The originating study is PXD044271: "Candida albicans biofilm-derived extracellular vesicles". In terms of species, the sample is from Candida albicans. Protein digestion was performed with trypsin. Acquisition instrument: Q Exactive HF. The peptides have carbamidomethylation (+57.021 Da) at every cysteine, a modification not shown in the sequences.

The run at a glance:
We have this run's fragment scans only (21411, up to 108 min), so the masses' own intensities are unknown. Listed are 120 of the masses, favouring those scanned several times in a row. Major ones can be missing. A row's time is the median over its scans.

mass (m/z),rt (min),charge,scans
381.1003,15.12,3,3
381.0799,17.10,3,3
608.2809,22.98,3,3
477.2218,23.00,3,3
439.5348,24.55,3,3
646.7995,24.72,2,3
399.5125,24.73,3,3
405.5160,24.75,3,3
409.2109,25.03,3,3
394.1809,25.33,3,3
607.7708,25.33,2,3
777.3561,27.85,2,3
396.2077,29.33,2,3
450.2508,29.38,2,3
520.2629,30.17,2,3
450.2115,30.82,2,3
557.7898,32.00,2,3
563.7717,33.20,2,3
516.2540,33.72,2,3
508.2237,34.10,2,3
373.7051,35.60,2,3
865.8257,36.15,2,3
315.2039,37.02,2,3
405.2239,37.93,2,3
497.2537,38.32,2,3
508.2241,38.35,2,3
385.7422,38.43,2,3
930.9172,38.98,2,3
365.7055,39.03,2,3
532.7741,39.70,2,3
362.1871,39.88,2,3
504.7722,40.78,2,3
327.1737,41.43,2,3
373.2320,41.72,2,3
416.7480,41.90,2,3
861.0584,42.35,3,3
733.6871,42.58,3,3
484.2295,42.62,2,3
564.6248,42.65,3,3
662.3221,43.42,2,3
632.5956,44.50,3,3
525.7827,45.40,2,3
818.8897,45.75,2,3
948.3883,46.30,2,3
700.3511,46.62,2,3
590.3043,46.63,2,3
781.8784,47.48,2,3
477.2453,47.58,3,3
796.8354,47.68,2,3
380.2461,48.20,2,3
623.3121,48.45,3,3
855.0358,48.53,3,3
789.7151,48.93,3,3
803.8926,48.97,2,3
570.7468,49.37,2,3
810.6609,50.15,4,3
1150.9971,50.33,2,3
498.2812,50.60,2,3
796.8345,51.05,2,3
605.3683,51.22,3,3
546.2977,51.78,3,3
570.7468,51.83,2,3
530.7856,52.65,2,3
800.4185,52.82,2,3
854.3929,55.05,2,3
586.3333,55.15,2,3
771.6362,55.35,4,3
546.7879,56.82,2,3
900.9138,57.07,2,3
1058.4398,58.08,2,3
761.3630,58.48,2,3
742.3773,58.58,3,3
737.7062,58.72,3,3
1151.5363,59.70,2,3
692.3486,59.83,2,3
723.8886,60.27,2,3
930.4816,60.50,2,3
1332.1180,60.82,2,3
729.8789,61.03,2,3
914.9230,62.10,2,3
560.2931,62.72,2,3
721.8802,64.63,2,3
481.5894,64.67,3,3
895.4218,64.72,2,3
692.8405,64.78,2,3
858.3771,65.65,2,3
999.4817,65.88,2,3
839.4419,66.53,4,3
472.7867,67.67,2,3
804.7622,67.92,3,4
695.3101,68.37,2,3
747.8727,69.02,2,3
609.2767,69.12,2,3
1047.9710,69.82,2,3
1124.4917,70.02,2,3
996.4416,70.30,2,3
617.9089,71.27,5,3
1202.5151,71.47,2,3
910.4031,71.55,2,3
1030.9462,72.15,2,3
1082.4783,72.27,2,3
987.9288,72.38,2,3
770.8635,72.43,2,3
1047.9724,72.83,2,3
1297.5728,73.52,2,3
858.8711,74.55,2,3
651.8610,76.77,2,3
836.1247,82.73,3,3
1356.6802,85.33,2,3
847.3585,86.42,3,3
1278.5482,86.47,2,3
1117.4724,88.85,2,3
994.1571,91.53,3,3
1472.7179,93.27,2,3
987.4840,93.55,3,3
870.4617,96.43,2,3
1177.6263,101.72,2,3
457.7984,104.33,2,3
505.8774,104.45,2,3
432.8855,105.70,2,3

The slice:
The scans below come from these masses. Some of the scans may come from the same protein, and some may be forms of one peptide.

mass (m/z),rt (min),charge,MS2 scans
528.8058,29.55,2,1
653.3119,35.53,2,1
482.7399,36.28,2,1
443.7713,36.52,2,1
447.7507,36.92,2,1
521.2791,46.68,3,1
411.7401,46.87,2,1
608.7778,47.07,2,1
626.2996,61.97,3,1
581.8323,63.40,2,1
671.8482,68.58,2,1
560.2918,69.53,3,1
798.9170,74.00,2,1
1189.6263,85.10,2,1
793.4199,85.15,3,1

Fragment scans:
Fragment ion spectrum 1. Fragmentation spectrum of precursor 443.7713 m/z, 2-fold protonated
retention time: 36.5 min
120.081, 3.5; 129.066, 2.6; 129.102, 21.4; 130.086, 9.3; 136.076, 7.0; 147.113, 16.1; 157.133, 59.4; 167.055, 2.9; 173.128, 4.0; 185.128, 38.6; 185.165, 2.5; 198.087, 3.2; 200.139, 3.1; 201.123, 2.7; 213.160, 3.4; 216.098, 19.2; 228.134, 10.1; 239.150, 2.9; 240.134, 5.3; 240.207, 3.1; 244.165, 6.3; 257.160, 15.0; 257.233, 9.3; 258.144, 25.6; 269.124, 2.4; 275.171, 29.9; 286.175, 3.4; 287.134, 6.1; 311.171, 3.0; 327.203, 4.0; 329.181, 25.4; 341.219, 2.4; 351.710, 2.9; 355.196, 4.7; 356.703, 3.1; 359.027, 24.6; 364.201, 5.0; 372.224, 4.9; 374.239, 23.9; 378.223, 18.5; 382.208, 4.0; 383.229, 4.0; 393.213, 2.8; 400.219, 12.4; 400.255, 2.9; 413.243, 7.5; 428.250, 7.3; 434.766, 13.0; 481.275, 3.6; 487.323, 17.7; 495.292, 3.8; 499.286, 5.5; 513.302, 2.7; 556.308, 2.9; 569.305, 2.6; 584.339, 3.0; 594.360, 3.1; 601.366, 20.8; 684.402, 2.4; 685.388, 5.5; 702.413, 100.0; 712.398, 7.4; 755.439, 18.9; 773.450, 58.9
Peak assignments:
m/z 129.102: y(1)-H2O
m/z 130.086: y(1)-NH3
m/z 147.113: y(1)
m/z 157.133: a(2)
m/z 185.128: b(2)
m/z 185.165: int. LV-CO
m/z 198.087: int. TN-H2O
m/z 200.139: int. NL-CO
m/z 213.160: int. LV
m/z 216.098: int. TN
m/z 228.134: int. NL
m/z 244.165: y(4)++
m/z 257.160: y(2)-H2O
m/z 258.144: y(2)-NH3
m/z 269.124: int. ATN-H2O
m/z 275.171: y(2)
m/z 286.175: b(3)
m/z 287.134: int. ATN
m/z 311.171: int. TNL-H2O
m/z 327.203: int. NLV
m/z 329.181: int. TNL
m/z 341.219: int. LVQ
m/z 351.710: y(6)++
m/z 372.224: a(4)
m/z 374.239: y(3)
m/z 378.223: y(7)-H2O++
m/z 382.208: b(4)-H2O
m/z 400.219: b(4)
m/z 428.250: int. TNLV
m/z 434.766: p-H2O++
m/z 487.323: y(4)
m/z 495.292: b(5)-H2O
m/z 513.302: b(5)
m/z 584.339: y(5)-NH3
m/z 594.360: b(6)-H2O
m/z 601.366: y(5)
m/z 684.402: y(6)-H2O
m/z 685.388: y(6)-NH3
m/z 702.413: y(6)
m/z 755.439: y(7)-H2O
m/z 773.450: y(7)
Candidate: LATNLVQK
Reliability: very high
Lower-ranked matches: -
Source protein: Uncharacterized protein (CAALFM_C209800CA, Q59YF6)

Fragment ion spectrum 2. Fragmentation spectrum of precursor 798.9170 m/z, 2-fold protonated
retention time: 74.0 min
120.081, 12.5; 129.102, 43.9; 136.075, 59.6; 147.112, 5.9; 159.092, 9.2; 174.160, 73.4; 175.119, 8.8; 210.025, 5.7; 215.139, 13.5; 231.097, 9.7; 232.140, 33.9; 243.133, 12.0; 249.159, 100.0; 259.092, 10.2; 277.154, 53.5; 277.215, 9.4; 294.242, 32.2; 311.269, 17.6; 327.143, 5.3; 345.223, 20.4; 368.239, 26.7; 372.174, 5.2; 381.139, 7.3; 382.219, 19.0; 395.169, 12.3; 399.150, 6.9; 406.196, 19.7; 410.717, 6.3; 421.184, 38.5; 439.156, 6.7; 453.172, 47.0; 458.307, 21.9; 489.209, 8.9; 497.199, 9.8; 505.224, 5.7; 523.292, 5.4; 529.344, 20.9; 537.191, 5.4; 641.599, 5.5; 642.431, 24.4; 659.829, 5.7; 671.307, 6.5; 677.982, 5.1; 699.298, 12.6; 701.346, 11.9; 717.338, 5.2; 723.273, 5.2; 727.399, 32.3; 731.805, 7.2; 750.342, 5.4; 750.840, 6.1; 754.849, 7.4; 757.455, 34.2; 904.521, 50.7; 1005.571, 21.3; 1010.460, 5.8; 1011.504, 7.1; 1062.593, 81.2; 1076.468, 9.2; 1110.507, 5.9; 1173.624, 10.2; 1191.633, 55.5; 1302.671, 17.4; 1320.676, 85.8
Peak assignments:
m/z 120.081: F immonium
m/z 136.075: Y immonium
m/z 175.119: y(1)
m/z 215.139: int. LE-CO
m/z 231.097: int. EE-CO
m/z 232.140: y(2)
m/z 243.133: int. LE
m/z 249.159: a(2)
m/z 259.092: int. EE
m/z 277.154: b(2)
m/z 345.223: y(3)
m/z 372.174: int. LEE
m/z 406.196: b(3)
m/z 458.307: y(4)
m/z 529.344: y(5)
m/z 642.431: y(6)
m/z 757.455: y(7)
m/z 904.521: y(8)
m/z 1005.571: y(9)
m/z 1062.593: y(10)
m/z 1173.624: y(11)-H2O
m/z 1191.633: y(11)
m/z 1302.671: y(12)-H2O
m/z 1320.676: y(12)
Candidate: YLEEGTFDLALIGR
Reliability: very high
Lower-ranked matches: -
Source protein: Oye32p (OYE32, A0A1D8PMP0)

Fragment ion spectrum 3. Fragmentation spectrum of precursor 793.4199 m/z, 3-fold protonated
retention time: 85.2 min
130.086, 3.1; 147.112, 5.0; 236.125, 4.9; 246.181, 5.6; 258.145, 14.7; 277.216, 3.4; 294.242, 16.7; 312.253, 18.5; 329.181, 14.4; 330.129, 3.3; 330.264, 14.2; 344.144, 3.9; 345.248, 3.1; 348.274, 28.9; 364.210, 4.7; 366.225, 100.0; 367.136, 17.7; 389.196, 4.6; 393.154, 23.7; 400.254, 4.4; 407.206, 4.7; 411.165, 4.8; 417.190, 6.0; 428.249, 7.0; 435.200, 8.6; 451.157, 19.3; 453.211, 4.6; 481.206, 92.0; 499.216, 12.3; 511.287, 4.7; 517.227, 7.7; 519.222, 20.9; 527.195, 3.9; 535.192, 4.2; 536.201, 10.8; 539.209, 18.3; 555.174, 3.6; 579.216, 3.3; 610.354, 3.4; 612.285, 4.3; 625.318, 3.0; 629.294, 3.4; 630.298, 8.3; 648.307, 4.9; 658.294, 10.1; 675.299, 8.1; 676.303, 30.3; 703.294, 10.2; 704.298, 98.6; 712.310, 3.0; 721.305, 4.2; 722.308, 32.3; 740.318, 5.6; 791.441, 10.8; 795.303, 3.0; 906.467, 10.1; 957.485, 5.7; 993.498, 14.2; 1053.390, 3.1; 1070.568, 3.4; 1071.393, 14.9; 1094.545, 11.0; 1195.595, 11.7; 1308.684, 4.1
Peak assignments:
m/z 130.086: y(1)-NH3
m/z 147.112: y(1)
m/z 246.181: y(2)
m/z 258.145: b(3)
m/z 329.181: b(4)
m/z 345.248: y(3)
m/z 400.254: a(5)
m/z 428.249: b(5)
m/z 610.354: b(7)-H2O
m/z 791.441: y(7)
m/z 906.467: y(8)
m/z 957.485: b(10)
m/z 993.498: y(9)
m/z 1070.568: b(11)
m/z 1094.545: y(10)
m/z 1195.595: y(11)
m/z 1308.684: y(12)
Candidate: SGLAVSIVDDLLTTSDGQNFVVK
Reliability: high
Lower-ranked matches: -
Source protein: Uncharacterized protein (CAALFM_C209800CA, Q59YF6)

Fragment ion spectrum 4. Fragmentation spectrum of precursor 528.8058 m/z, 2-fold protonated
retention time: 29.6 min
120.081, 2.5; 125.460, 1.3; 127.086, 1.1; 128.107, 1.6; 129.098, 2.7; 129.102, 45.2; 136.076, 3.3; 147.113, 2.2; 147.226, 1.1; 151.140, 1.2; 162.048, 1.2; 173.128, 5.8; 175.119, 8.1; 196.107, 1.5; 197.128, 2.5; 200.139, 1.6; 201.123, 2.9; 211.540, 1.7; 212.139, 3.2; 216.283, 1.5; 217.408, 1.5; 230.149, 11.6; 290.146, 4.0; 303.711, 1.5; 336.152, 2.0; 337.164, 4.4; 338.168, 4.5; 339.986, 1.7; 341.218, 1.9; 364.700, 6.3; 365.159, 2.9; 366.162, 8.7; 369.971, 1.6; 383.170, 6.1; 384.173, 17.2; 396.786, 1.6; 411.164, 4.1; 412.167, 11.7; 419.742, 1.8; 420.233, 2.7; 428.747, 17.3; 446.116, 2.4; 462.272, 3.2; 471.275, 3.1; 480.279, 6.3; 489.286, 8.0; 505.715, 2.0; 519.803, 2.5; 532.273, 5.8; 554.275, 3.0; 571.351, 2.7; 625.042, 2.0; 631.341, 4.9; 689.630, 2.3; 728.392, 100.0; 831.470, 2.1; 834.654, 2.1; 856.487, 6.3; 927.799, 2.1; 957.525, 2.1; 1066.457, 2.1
Peak assignments:
m/z 173.128: a(2)
m/z 175.119: y(1)
m/z 197.128: int. PV
m/z 201.123: b(2)
m/z 212.139: int. TK-H2O
m/z 230.149: int. TK
m/z 290.146: y(2)
m/z 364.700: y(6)++
m/z 419.742: y(7)-H2O++
m/z 420.233: y(7)-NH3++
m/z 428.747: y(7)++
m/z 519.803: p-H2O++
m/z 532.273: y(4)
m/z 631.341: y(5)
m/z 728.392: y(6)
m/z 856.487: y(7)
Candidate: VTKPVIEDR
Reliability: very high
Lower-ranked matches: -
Source protein: Sbp1p (SBP1, Q5ANP6)

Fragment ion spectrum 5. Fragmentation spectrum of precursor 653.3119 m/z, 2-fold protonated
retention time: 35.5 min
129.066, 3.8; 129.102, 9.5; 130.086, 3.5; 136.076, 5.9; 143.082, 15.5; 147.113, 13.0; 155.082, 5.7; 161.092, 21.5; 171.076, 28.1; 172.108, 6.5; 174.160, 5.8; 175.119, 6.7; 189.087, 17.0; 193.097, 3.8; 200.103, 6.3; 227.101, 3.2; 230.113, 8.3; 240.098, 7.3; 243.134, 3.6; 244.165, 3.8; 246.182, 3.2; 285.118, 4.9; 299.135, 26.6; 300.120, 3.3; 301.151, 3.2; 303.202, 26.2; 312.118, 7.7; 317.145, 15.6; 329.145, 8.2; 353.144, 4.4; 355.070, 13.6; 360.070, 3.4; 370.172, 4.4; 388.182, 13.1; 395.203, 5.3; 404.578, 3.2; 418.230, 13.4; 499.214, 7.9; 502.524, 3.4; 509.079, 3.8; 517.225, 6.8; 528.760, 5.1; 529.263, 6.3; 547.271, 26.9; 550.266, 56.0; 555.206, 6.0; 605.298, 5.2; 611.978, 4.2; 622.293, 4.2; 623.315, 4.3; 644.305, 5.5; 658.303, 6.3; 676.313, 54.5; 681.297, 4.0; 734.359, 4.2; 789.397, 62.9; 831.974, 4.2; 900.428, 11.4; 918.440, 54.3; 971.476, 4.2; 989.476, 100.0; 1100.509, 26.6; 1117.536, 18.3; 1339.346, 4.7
Peak assignments:
m/z 129.102: y(1)-H2O
m/z 130.086: y(1)-NH3
m/z 147.113: y(1)
m/z 161.092: a(2)
m/z 171.076: b(2)-H2O
m/z 172.108: int. QA-CO
m/z 189.087: b(2)
m/z 200.103: int. QA
m/z 230.113: int. TQ
m/z 243.134: int. EI
m/z 246.182: y(2)
m/z 299.135: b(3)-H2O
m/z 300.120: b(3)-NH3
m/z 301.151: int. TQA
m/z 303.202: y(3)
m/z 317.145: b(3)
m/z 329.145: int. QAE
m/z 370.172: b(4)-H2O
m/z 388.182: b(4)
m/z 395.203: y(7)++
m/z 418.230: y(4)
m/z 499.214: b(5)-H2O
m/z 517.225: b(5)
m/z 529.263: y(5)-H2O
m/z 547.271: y(5)
m/z 550.266: y(10)-H2O++
m/z 644.305: p-H2O++
m/z 658.303: y(6)-H2O
m/z 676.313: y(6)
m/z 789.397: y(7)
m/z 900.428: y(8)-H2O
m/z 918.440: y(8)
m/z 989.476: y(9)
m/z 1100.509: y(10)-NH3
m/z 1117.536: y(10)
Candidate: STQAEIEEDGVK
Reliability: very high
Lower-ranked matches: -
Source protein: Cell division control protein 3 (CDC3, P39826)

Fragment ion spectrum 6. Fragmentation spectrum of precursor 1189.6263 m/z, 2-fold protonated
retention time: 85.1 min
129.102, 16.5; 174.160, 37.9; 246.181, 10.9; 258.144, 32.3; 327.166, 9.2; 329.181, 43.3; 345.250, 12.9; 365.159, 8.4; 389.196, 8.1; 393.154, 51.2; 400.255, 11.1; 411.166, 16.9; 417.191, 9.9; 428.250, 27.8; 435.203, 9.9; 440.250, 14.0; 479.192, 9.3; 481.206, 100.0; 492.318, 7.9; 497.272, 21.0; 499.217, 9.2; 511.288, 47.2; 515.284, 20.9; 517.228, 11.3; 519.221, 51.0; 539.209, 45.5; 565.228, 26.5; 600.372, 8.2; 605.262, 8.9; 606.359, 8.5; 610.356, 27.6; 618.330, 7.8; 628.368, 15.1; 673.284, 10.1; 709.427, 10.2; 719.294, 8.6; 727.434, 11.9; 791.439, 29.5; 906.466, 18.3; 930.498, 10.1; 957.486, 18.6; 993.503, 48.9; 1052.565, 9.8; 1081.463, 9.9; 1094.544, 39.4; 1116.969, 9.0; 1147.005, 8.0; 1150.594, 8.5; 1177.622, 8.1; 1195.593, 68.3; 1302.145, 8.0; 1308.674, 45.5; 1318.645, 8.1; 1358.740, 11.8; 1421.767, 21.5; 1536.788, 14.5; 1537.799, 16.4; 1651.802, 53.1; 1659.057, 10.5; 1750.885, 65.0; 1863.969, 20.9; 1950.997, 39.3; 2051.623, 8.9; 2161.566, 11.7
Same neutral mass as scan 3, in a different charge state and at about the same time. Shared peaks include that scan's y(2), y(3), y(7), y(8), y(9), y(10), y(11) and y(12).
Peak assignments:
m/z 129.102: y(1)-H2O
m/z 246.181: y(2)
m/z 258.144: b(3)
m/z 329.181: b(4)
m/z 345.250: y(3)
m/z 400.255: a(5)
m/z 428.250: b(5)
m/z 492.318: y(4)
m/z 497.272: b(6)-H2O
m/z 515.284: b(6)
m/z 600.372: a(7)
m/z 606.359: y(5)
m/z 610.356: b(7)-H2O
m/z 628.368: b(7)
m/z 709.427: b(8)-H2O
m/z 727.434: b(8)
m/z 791.439: y(7)
m/z 906.466: y(8)
m/z 957.486: b(10)
m/z 993.503: y(9)
m/z 1052.565: b(11)-H2O
m/z 1094.544: y(10)
m/z 1195.593: y(11)
m/z 1308.674: y(12)
m/z 1421.767: y(13)
m/z 1536.788: y(14)
m/z 1537.799: y(14) isotope
m/z 1651.802: y(15)
m/z 1750.885: y(16)
m/z 1863.969: y(17)
m/z 1950.997: y(18)
Candidate: SGLAVSIVDDLLTTSDGQNFVVK
Reliability: very high
Lower-ranked matches: -
Source protein: Uncharacterized protein (CAALFM_C209800CA, Q59YF6)

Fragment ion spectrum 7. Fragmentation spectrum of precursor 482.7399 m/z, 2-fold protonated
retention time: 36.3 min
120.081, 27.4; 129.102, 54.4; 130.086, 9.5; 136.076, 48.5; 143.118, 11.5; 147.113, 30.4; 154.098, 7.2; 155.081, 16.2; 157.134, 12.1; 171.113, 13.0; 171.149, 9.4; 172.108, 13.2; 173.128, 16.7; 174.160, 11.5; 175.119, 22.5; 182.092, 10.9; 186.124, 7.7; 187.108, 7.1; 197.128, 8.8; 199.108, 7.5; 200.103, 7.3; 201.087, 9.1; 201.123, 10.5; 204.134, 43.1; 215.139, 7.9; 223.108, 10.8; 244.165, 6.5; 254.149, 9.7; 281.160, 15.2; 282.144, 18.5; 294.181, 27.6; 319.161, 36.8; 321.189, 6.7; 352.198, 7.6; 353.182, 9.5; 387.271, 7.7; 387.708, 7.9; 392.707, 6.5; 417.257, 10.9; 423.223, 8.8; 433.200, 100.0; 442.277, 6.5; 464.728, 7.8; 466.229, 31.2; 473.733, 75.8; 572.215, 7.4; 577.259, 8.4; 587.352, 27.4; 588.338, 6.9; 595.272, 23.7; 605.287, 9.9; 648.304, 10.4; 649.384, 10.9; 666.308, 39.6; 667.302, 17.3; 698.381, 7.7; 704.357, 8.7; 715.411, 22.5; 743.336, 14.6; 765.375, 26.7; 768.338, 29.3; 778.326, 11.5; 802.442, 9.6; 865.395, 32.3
Peak assignments:
m/z 120.081: F immonium
m/z 129.102: y(1)-H2O
m/z 130.086: y(1)-NH3
m/z 143.118: int. AV-CO
m/z 147.113: y(1)
m/z 171.113: int. AV
m/z 172.108: a(2)
m/z 182.092: b(2)-H2O
m/z 186.124: y(2)-H2O
m/z 187.108: y(2)-NH3
m/z 200.103: b(2)
m/z 201.087: int. AE
m/z 204.134: y(2)
m/z 281.160: b(3)-H2O
m/z 282.144: b(3)-NH3
m/z 319.161: y(3)
m/z 352.198: b(4)-H2O
m/z 353.182: b(4)-NH3
m/z 466.229: y(4)
m/z 473.733: p-H2O++
m/z 577.259: y(5)-H2O
m/z 595.272: y(5)
m/z 648.304: y(6)-H2O
m/z 666.308: y(6)
m/z 743.336: b(7)-H2O
m/z 765.375: y(7)
Candidate: QAVAEFN[+0.9840]GK
Reliability: very high
Lower-ranked matches: -
Source protein: Sbp1p (SBP1, Q5ANP6)

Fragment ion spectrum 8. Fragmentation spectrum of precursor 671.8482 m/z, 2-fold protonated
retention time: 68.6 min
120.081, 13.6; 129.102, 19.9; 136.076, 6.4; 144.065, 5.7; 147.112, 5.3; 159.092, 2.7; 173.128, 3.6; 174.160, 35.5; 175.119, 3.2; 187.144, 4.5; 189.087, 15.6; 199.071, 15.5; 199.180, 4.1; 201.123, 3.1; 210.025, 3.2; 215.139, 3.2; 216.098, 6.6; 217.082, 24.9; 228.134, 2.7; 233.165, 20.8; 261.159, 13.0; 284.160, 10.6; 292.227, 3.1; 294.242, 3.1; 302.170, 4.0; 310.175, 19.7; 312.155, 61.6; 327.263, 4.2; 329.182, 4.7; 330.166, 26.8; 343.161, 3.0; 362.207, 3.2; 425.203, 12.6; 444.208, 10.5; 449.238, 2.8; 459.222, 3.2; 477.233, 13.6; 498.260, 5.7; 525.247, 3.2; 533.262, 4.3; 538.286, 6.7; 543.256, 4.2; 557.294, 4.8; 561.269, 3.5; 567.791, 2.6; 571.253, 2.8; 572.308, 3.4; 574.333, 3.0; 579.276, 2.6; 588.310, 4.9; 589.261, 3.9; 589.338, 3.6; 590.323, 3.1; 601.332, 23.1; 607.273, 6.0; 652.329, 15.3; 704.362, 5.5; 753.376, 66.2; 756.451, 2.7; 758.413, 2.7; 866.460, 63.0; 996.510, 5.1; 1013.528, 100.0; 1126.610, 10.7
Peak assignments:
m/z 120.081: F immonium
m/z 129.102: y(1)-H2O
m/z 136.076: Y immonium
m/z 147.112: y(1)
m/z 187.144: int. TI-CO
m/z 189.087: a(2)
m/z 199.071: b(2)-H2O
m/z 215.139: int. TI
m/z 216.098: int. TN
m/z 217.082: b(2)
m/z 228.134: int. NL
m/z 233.165: int. IF-CO
m/z 261.159: int. IF
m/z 302.170: a(3)
m/z 310.175: y(2)
m/z 312.155: b(3)-H2O
m/z 329.182: int. ITN
m/z 330.166: b(3)
m/z 343.161: int. NLD
m/z 362.207: int. TIF
m/z 425.203: y(3)
m/z 444.208: int. TNLD
m/z 449.238: a(4)
m/z 459.222: b(4)-H2O
m/z 477.233: b(4)
m/z 498.260: y(8)-H2O++
m/z 538.286: y(4)
m/z 572.308: b(5)-H2O
m/z 590.323: b(5)
m/z 652.329: y(5)
m/z 753.376: y(6)
m/z 866.460: y(7)
m/z 996.510: y(8)-NH3
m/z 1013.528: y(8)
m/z 1126.610: y(9)
Candidate: DTIFITNLDYK
Reliability: very high
Lower-ranked matches: -
Source protein: Sbp1p (SBP1, Q5ANP6)

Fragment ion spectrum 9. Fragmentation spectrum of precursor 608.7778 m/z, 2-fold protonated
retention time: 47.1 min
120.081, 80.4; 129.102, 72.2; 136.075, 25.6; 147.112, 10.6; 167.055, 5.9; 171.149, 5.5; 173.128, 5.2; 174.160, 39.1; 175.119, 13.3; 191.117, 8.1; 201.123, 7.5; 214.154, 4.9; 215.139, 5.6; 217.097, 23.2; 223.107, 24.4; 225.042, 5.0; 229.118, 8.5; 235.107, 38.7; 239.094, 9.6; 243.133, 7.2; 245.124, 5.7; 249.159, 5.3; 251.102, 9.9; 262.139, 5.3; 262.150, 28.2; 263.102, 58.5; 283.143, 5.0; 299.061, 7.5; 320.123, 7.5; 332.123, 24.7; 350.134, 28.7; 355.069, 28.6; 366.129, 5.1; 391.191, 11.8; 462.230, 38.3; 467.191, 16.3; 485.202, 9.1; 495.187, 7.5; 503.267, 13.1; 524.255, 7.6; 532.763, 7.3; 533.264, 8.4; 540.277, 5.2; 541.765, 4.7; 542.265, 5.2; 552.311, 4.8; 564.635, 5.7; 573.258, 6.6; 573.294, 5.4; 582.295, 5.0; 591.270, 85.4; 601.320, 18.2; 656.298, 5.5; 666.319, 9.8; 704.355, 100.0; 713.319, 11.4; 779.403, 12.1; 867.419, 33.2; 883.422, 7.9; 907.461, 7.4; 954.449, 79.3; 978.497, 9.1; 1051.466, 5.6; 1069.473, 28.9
Peak assignments:
m/z 120.081: F immonium
m/z 136.075: Y immonium
m/z 175.119: y(1)
m/z 215.139: int. LE-CO
m/z 223.107: int. SY-CO
m/z 235.107: a(2)
m/z 243.133: int. LE
m/z 245.124: y(2)-NH3
m/z 251.102: int. SY
m/z 262.150: y(2)
m/z 263.102: b(2)
m/z 332.123: b(3)-H2O
m/z 350.134: b(3)
m/z 366.129: int. DSY
m/z 391.191: y(3)
m/z 462.230: y(4)
m/z 495.187: b(4)-H2O
m/z 573.258: y(5)-H2O
m/z 591.270: y(5)
m/z 704.355: y(6)
m/z 867.419: y(7)
m/z 954.449: y(8)
m/z 1051.466: y(9)-H2O
m/z 1069.473: y(9)
Candidate: FDSYLEAESR
Reliability: very high
Lower-ranked matches: -
Source protein: Cell division control protein 3 (CDC3, P39826)

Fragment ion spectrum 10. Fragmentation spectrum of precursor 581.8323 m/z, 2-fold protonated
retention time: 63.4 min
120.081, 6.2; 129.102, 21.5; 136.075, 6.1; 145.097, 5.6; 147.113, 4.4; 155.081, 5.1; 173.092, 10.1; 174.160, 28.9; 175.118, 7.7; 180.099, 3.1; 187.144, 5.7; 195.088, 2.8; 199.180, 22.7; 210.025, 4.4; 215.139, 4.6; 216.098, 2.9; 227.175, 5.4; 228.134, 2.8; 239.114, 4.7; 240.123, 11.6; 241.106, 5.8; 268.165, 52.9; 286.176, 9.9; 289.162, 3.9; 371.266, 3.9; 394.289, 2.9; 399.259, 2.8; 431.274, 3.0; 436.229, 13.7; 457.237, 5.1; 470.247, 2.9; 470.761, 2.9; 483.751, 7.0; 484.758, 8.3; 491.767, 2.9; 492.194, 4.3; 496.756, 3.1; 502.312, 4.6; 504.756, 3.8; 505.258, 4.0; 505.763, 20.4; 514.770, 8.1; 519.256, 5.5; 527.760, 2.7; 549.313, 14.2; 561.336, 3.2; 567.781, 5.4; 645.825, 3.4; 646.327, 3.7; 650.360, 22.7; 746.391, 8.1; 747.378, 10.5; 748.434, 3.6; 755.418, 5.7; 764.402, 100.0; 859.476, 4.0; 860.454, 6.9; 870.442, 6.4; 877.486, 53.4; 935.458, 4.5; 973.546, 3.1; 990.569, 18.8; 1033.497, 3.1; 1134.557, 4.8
Peak assignments:
m/z 120.081: F immonium
m/z 145.097: a(2)
m/z 155.081: b(2)-H2O
m/z 173.092: b(2)
m/z 175.118: y(1)
m/z 187.144: int. TL-CO
m/z 199.180: int. LI-CO
m/z 215.139: int. TL
m/z 216.098: int. NT
m/z 227.175: int. LI
m/z 228.134: int. IN
m/z 268.165: b(3)-H2O
m/z 286.176: b(3)
m/z 289.162: y(2)
m/z 371.266: a(4)
m/z 399.259: b(4)
m/z 436.229: y(3)
m/z 549.313: y(4)
m/z 650.360: y(5)
m/z 746.391: y(6)-H2O
m/z 747.378: y(6)-NH3
m/z 764.402: y(6)
m/z 859.476: y(7)-H2O
m/z 860.454: y(7)-NH3
m/z 877.486: y(7)
m/z 973.546: y(8)-NH3
m/z 990.569: y(8)
Candidate: ATLINTLFNR
Reliability: very high
Lower-ranked matches: -
Source protein: Cell division control protein 3 (CDC3, P39826)

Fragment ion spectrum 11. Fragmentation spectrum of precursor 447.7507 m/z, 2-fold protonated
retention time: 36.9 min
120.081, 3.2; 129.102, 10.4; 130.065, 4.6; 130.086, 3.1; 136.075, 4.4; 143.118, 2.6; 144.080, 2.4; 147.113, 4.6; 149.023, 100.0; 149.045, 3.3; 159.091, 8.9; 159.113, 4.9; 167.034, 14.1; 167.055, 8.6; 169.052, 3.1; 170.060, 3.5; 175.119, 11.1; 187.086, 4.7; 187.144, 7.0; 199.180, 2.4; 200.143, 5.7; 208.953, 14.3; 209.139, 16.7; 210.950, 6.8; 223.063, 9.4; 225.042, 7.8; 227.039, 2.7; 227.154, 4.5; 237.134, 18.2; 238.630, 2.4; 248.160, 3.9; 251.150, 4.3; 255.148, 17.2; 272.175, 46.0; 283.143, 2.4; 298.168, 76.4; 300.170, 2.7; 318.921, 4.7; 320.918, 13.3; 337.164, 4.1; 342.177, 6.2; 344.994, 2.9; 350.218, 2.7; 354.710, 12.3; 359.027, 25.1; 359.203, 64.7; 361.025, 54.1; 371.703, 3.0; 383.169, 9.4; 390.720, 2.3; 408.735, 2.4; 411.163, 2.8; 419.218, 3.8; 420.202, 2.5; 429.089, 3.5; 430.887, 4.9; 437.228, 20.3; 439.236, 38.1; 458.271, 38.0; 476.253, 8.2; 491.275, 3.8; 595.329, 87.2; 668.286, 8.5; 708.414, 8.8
Peak assignments:
m/z 159.091: W immonium
m/z 175.119: y(1)
m/z 209.139: int. HV-CO
m/z 237.134: int. HV
m/z 251.150: int. IH
m/z 272.175: a(2)
m/z 298.168: y(5)++
m/z 300.170: b(2)
m/z 342.177: y(3)-NH3
m/z 350.218: int. IHV
m/z 354.710: y(6)++
m/z 359.203: y(3)
m/z 419.218: b(3)-H2O
m/z 437.228: b(3)
m/z 439.236: p-NH3++
m/z 458.271: y(4)
m/z 595.329: y(5)
m/z 708.414: y(6)
Candidate: WIHVPSR
Reliability: very high
Lower-ranked matches: -
Source protein: Sbp1p (SBP1, Q5ANP6)

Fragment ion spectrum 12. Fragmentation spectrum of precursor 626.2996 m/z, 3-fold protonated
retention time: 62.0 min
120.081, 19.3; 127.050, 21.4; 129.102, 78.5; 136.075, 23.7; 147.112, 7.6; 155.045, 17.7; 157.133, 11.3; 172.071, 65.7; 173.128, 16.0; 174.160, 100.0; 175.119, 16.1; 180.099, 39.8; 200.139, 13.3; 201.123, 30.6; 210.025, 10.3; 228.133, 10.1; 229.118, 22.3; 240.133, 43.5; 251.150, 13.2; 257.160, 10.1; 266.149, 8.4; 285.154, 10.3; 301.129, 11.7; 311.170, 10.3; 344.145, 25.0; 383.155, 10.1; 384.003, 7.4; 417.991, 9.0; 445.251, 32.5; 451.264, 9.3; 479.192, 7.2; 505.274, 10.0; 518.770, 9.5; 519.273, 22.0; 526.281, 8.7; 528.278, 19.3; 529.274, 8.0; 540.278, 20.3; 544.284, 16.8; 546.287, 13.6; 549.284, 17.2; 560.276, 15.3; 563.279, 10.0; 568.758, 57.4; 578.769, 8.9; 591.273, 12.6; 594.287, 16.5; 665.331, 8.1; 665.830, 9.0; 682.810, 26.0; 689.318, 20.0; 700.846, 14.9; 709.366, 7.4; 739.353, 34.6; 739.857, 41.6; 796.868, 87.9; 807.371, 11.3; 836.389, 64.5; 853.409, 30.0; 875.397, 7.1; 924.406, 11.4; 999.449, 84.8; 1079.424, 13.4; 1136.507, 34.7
Peak assignments:
m/z 120.081: F immonium
m/z 136.075: Y immonium
m/z 155.045: b(2)-NH3
m/z 172.071: b(2)
m/z 175.119: y(1)
m/z 200.139: int. NI-CO
m/z 201.123: int. ID-CO
m/z 228.133: int. NI
m/z 229.118: int. ID
m/z 251.150: int. IH
m/z 257.160: a(3)
m/z 285.154: b(3)
m/z 301.129: int. HY
m/z 344.145: int. DLD
m/z 383.155: b(4)-NH3
m/z 445.251: y(4)
m/z 560.276: y(5)
m/z 568.758: y(9)++
m/z 682.810: y(11)++
m/z 689.318: y(6)
m/z 739.353: y(12)++
m/z 739.857: y(12)++ isotope
m/z 796.868: y(13)++
m/z 836.389: y(7)
m/z 853.409: y(14)++
m/z 999.449: y(8)
m/z 1136.507: y(9)
Candidate: GNIDLDIHYFEDGNVR
Reliability: very high
Lower-ranked matches: -
Source protein: F-actin-capping protein subunit alpha (CAP01, Q5A893)

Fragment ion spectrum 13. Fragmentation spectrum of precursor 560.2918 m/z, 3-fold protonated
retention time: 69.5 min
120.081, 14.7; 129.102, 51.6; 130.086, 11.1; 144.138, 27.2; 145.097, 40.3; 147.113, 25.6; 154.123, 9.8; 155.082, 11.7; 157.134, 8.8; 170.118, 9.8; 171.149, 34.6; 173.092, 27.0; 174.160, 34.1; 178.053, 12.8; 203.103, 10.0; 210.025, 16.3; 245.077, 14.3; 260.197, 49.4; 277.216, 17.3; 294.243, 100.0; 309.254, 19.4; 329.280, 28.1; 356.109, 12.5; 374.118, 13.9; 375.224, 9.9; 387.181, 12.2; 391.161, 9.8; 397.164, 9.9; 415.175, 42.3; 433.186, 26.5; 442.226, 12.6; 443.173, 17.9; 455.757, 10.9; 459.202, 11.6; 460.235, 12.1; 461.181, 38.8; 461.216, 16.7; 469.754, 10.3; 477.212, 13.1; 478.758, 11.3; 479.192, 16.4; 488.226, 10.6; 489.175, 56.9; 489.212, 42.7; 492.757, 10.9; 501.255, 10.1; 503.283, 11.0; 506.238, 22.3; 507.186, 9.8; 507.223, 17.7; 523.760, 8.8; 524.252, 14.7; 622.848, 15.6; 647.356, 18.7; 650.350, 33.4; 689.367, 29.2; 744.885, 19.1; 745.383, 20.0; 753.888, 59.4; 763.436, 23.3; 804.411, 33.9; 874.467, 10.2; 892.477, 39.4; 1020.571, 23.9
Peak assignments:
m/z 120.081: F immonium
m/z 129.102: y(1)-H2O
m/z 130.086: y(1)-NH3
m/z 145.097: a(2)
m/z 147.113: y(1)
m/z 155.082: b(2)-H2O
m/z 173.092: b(2)
m/z 260.197: y(2)
m/z 356.109: int. EDE-H2O
m/z 374.118: int. EDE
m/z 375.224: y(3)
m/z 391.161: int. FQD
m/z 503.283: y(4)
m/z 622.848: y(10)-H2O++
m/z 650.350: y(5)
m/z 689.367: y(11)++
m/z 744.885: y(12)-H2O++
m/z 745.383: y(12)-H2O++ isotope
m/z 753.888: y(12)++
m/z 763.436: y(6)
m/z 804.411: y(13)++
m/z 874.467: y(7)-H2O
m/z 892.477: y(7)
m/z 1020.571: y(8)
Candidate: ATEDELKELFQDLK
Reliability: very high
Lower-ranked matches: -
Source protein: Sbp1p (SBP1, Q5ANP6)

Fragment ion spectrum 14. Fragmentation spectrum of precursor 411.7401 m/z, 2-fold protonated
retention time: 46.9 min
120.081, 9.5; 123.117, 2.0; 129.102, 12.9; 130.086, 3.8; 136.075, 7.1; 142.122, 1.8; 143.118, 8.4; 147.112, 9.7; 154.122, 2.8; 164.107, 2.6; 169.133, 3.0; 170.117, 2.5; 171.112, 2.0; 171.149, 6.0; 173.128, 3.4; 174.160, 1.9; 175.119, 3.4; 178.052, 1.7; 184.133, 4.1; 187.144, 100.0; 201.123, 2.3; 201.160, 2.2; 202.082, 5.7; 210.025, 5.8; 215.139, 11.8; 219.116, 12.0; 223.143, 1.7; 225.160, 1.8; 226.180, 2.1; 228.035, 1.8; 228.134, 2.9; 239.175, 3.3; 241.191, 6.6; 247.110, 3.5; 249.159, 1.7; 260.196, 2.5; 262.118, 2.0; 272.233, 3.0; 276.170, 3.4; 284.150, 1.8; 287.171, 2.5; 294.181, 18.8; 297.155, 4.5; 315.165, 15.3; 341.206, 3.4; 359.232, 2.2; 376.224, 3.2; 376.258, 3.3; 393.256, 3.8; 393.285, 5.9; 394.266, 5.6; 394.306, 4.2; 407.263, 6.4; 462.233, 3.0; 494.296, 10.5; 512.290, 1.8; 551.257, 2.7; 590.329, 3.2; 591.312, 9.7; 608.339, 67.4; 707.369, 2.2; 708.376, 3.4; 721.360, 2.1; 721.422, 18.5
Peak assignments:
m/z 120.081: F immonium
m/z 129.102: y(1)-H2O
m/z 130.086: y(1)-NH3
m/z 147.112: y(1)
m/z 173.128: int. SL-CO
m/z 187.144: a(2)
m/z 201.123: int. SL
m/z 202.082: int. NS
m/z 215.139: b(2)
m/z 228.134: int. LN
m/z 276.170: y(2)-H2O
m/z 294.181: y(2)
m/z 297.155: int. LNS-H2O
m/z 315.165: int. LNS
m/z 407.263: y(3)
m/z 462.233: int. NSLF
m/z 494.296: y(4)
m/z 590.329: y(5)-H2O
m/z 591.312: y(5)-NH3
m/z 608.339: y(5)
m/z 721.422: y(6)
Candidate: TLNSLFK
Reliability: high
Lower-ranked matches: -
Source protein: Sbp1p (SBP1, Q5ANP6)

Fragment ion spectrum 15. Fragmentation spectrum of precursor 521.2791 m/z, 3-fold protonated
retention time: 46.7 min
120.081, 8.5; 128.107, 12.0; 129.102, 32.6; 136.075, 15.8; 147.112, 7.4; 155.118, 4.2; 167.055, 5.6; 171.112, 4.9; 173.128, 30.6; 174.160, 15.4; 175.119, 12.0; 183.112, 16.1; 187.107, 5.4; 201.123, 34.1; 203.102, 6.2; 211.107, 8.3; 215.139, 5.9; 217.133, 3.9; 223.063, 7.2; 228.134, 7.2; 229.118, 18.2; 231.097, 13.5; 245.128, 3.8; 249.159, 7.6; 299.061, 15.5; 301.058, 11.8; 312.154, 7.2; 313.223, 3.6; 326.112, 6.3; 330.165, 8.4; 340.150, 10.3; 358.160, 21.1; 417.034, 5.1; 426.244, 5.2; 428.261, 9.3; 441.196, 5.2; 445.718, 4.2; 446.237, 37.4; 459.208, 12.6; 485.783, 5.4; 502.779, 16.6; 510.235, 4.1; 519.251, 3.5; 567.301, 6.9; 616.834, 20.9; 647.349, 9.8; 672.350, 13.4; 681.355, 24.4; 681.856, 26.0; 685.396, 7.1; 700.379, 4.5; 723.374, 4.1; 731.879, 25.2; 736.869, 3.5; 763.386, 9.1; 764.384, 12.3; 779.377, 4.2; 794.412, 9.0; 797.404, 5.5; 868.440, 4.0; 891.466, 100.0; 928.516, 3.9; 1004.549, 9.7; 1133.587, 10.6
Peak assignments:
m/z 120.081: F immonium
m/z 173.128: a(2)
m/z 175.119: y(1)
m/z 183.112: b(2)-H2O
m/z 201.123: b(2)
m/z 203.102: int. TE-CO
m/z 211.107: int. EV-H2O
m/z 217.133: int. PF-CO
m/z 229.118: int. EV
m/z 231.097: int. TE
m/z 245.128: int. PF
m/z 312.154: b(3)-H2O
m/z 330.165: b(3)
m/z 340.150: int. EVE-H2O
m/z 358.160: int. EVE
m/z 446.237: y(7)++
m/z 459.208: int. TEVE
m/z 502.779: y(8)++
m/z 519.251: y(4)
m/z 567.301: y(9)++
m/z 616.834: y(10)++
m/z 647.349: y(5)
m/z 672.350: y(11)-H2O++
m/z 681.355: y(11)++
m/z 681.856: y(11)++ isotope
m/z 731.879: y(12)++
m/z 794.412: y(6)
m/z 891.466: y(7)
m/z 1004.549: y(8)
m/z 1133.587: y(9)
Candidate: VTEVEIPFKENTR
Reliability: very high
Lower-ranked matches: -
Source protein: Sbp1p (SBP1, Q5ANP6)

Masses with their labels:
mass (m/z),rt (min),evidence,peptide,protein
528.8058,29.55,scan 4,VTKPVIEDR,SBP1
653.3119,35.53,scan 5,STQAEIEEDGVK,CDC3
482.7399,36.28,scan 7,QAVAEFN[+0.9840]GK,SBP1
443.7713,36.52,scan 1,LATNLVQK,Uncharacterized protein (Q59YF6)
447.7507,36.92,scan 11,WIHVPSR,SBP1
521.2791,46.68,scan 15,VTEVEIPFKENTR,SBP1
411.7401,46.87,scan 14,TLNSLFK,SBP1
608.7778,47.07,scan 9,FDSYLEAESR,CDC3
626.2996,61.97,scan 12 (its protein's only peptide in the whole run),GNIDLDIHYFEDGNVR,CAP01 (rests on one peptide)
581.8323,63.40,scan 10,ATLINTLFNR,CDC3
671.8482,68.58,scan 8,DTIFITNLDYK,SBP1
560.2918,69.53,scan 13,ATEDELKELFQDLK,SBP1
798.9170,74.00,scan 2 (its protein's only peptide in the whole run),YLEEGTFDLALIGR,OYE32 (rests on one peptide)
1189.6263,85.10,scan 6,SGLAVSIVDDLLTTSDGQNFVVK,Uncharacterized protein (Q59YF6)
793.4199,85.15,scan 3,SGLAVSIVDDLLTTSDGQNFVVK,Uncharacterized protein (Q59YF6)

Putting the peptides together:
- Scans 1, 3 and 6: 2 peptides of Uncharacterized protein (CAALFM_C209800CA, Q59YF6). These scans cover residues 206-236 of its 287 residues.
- Scans 4, 7, 8, 11, 13, 14 and 15: 7 peptides of Sbp1p (SBP1, Q5ANP6). These scans cover residues 9-17, 27-53, 167-177, 182-188, 194-200 and 234-242 of its 282 residues.
- Scans 5, 9 and 10: 3 peptides of Cell division control protein 3 (CDC3, P39826). These scans cover residues 49-58, 84-95 and 127-136 of its 416 residues.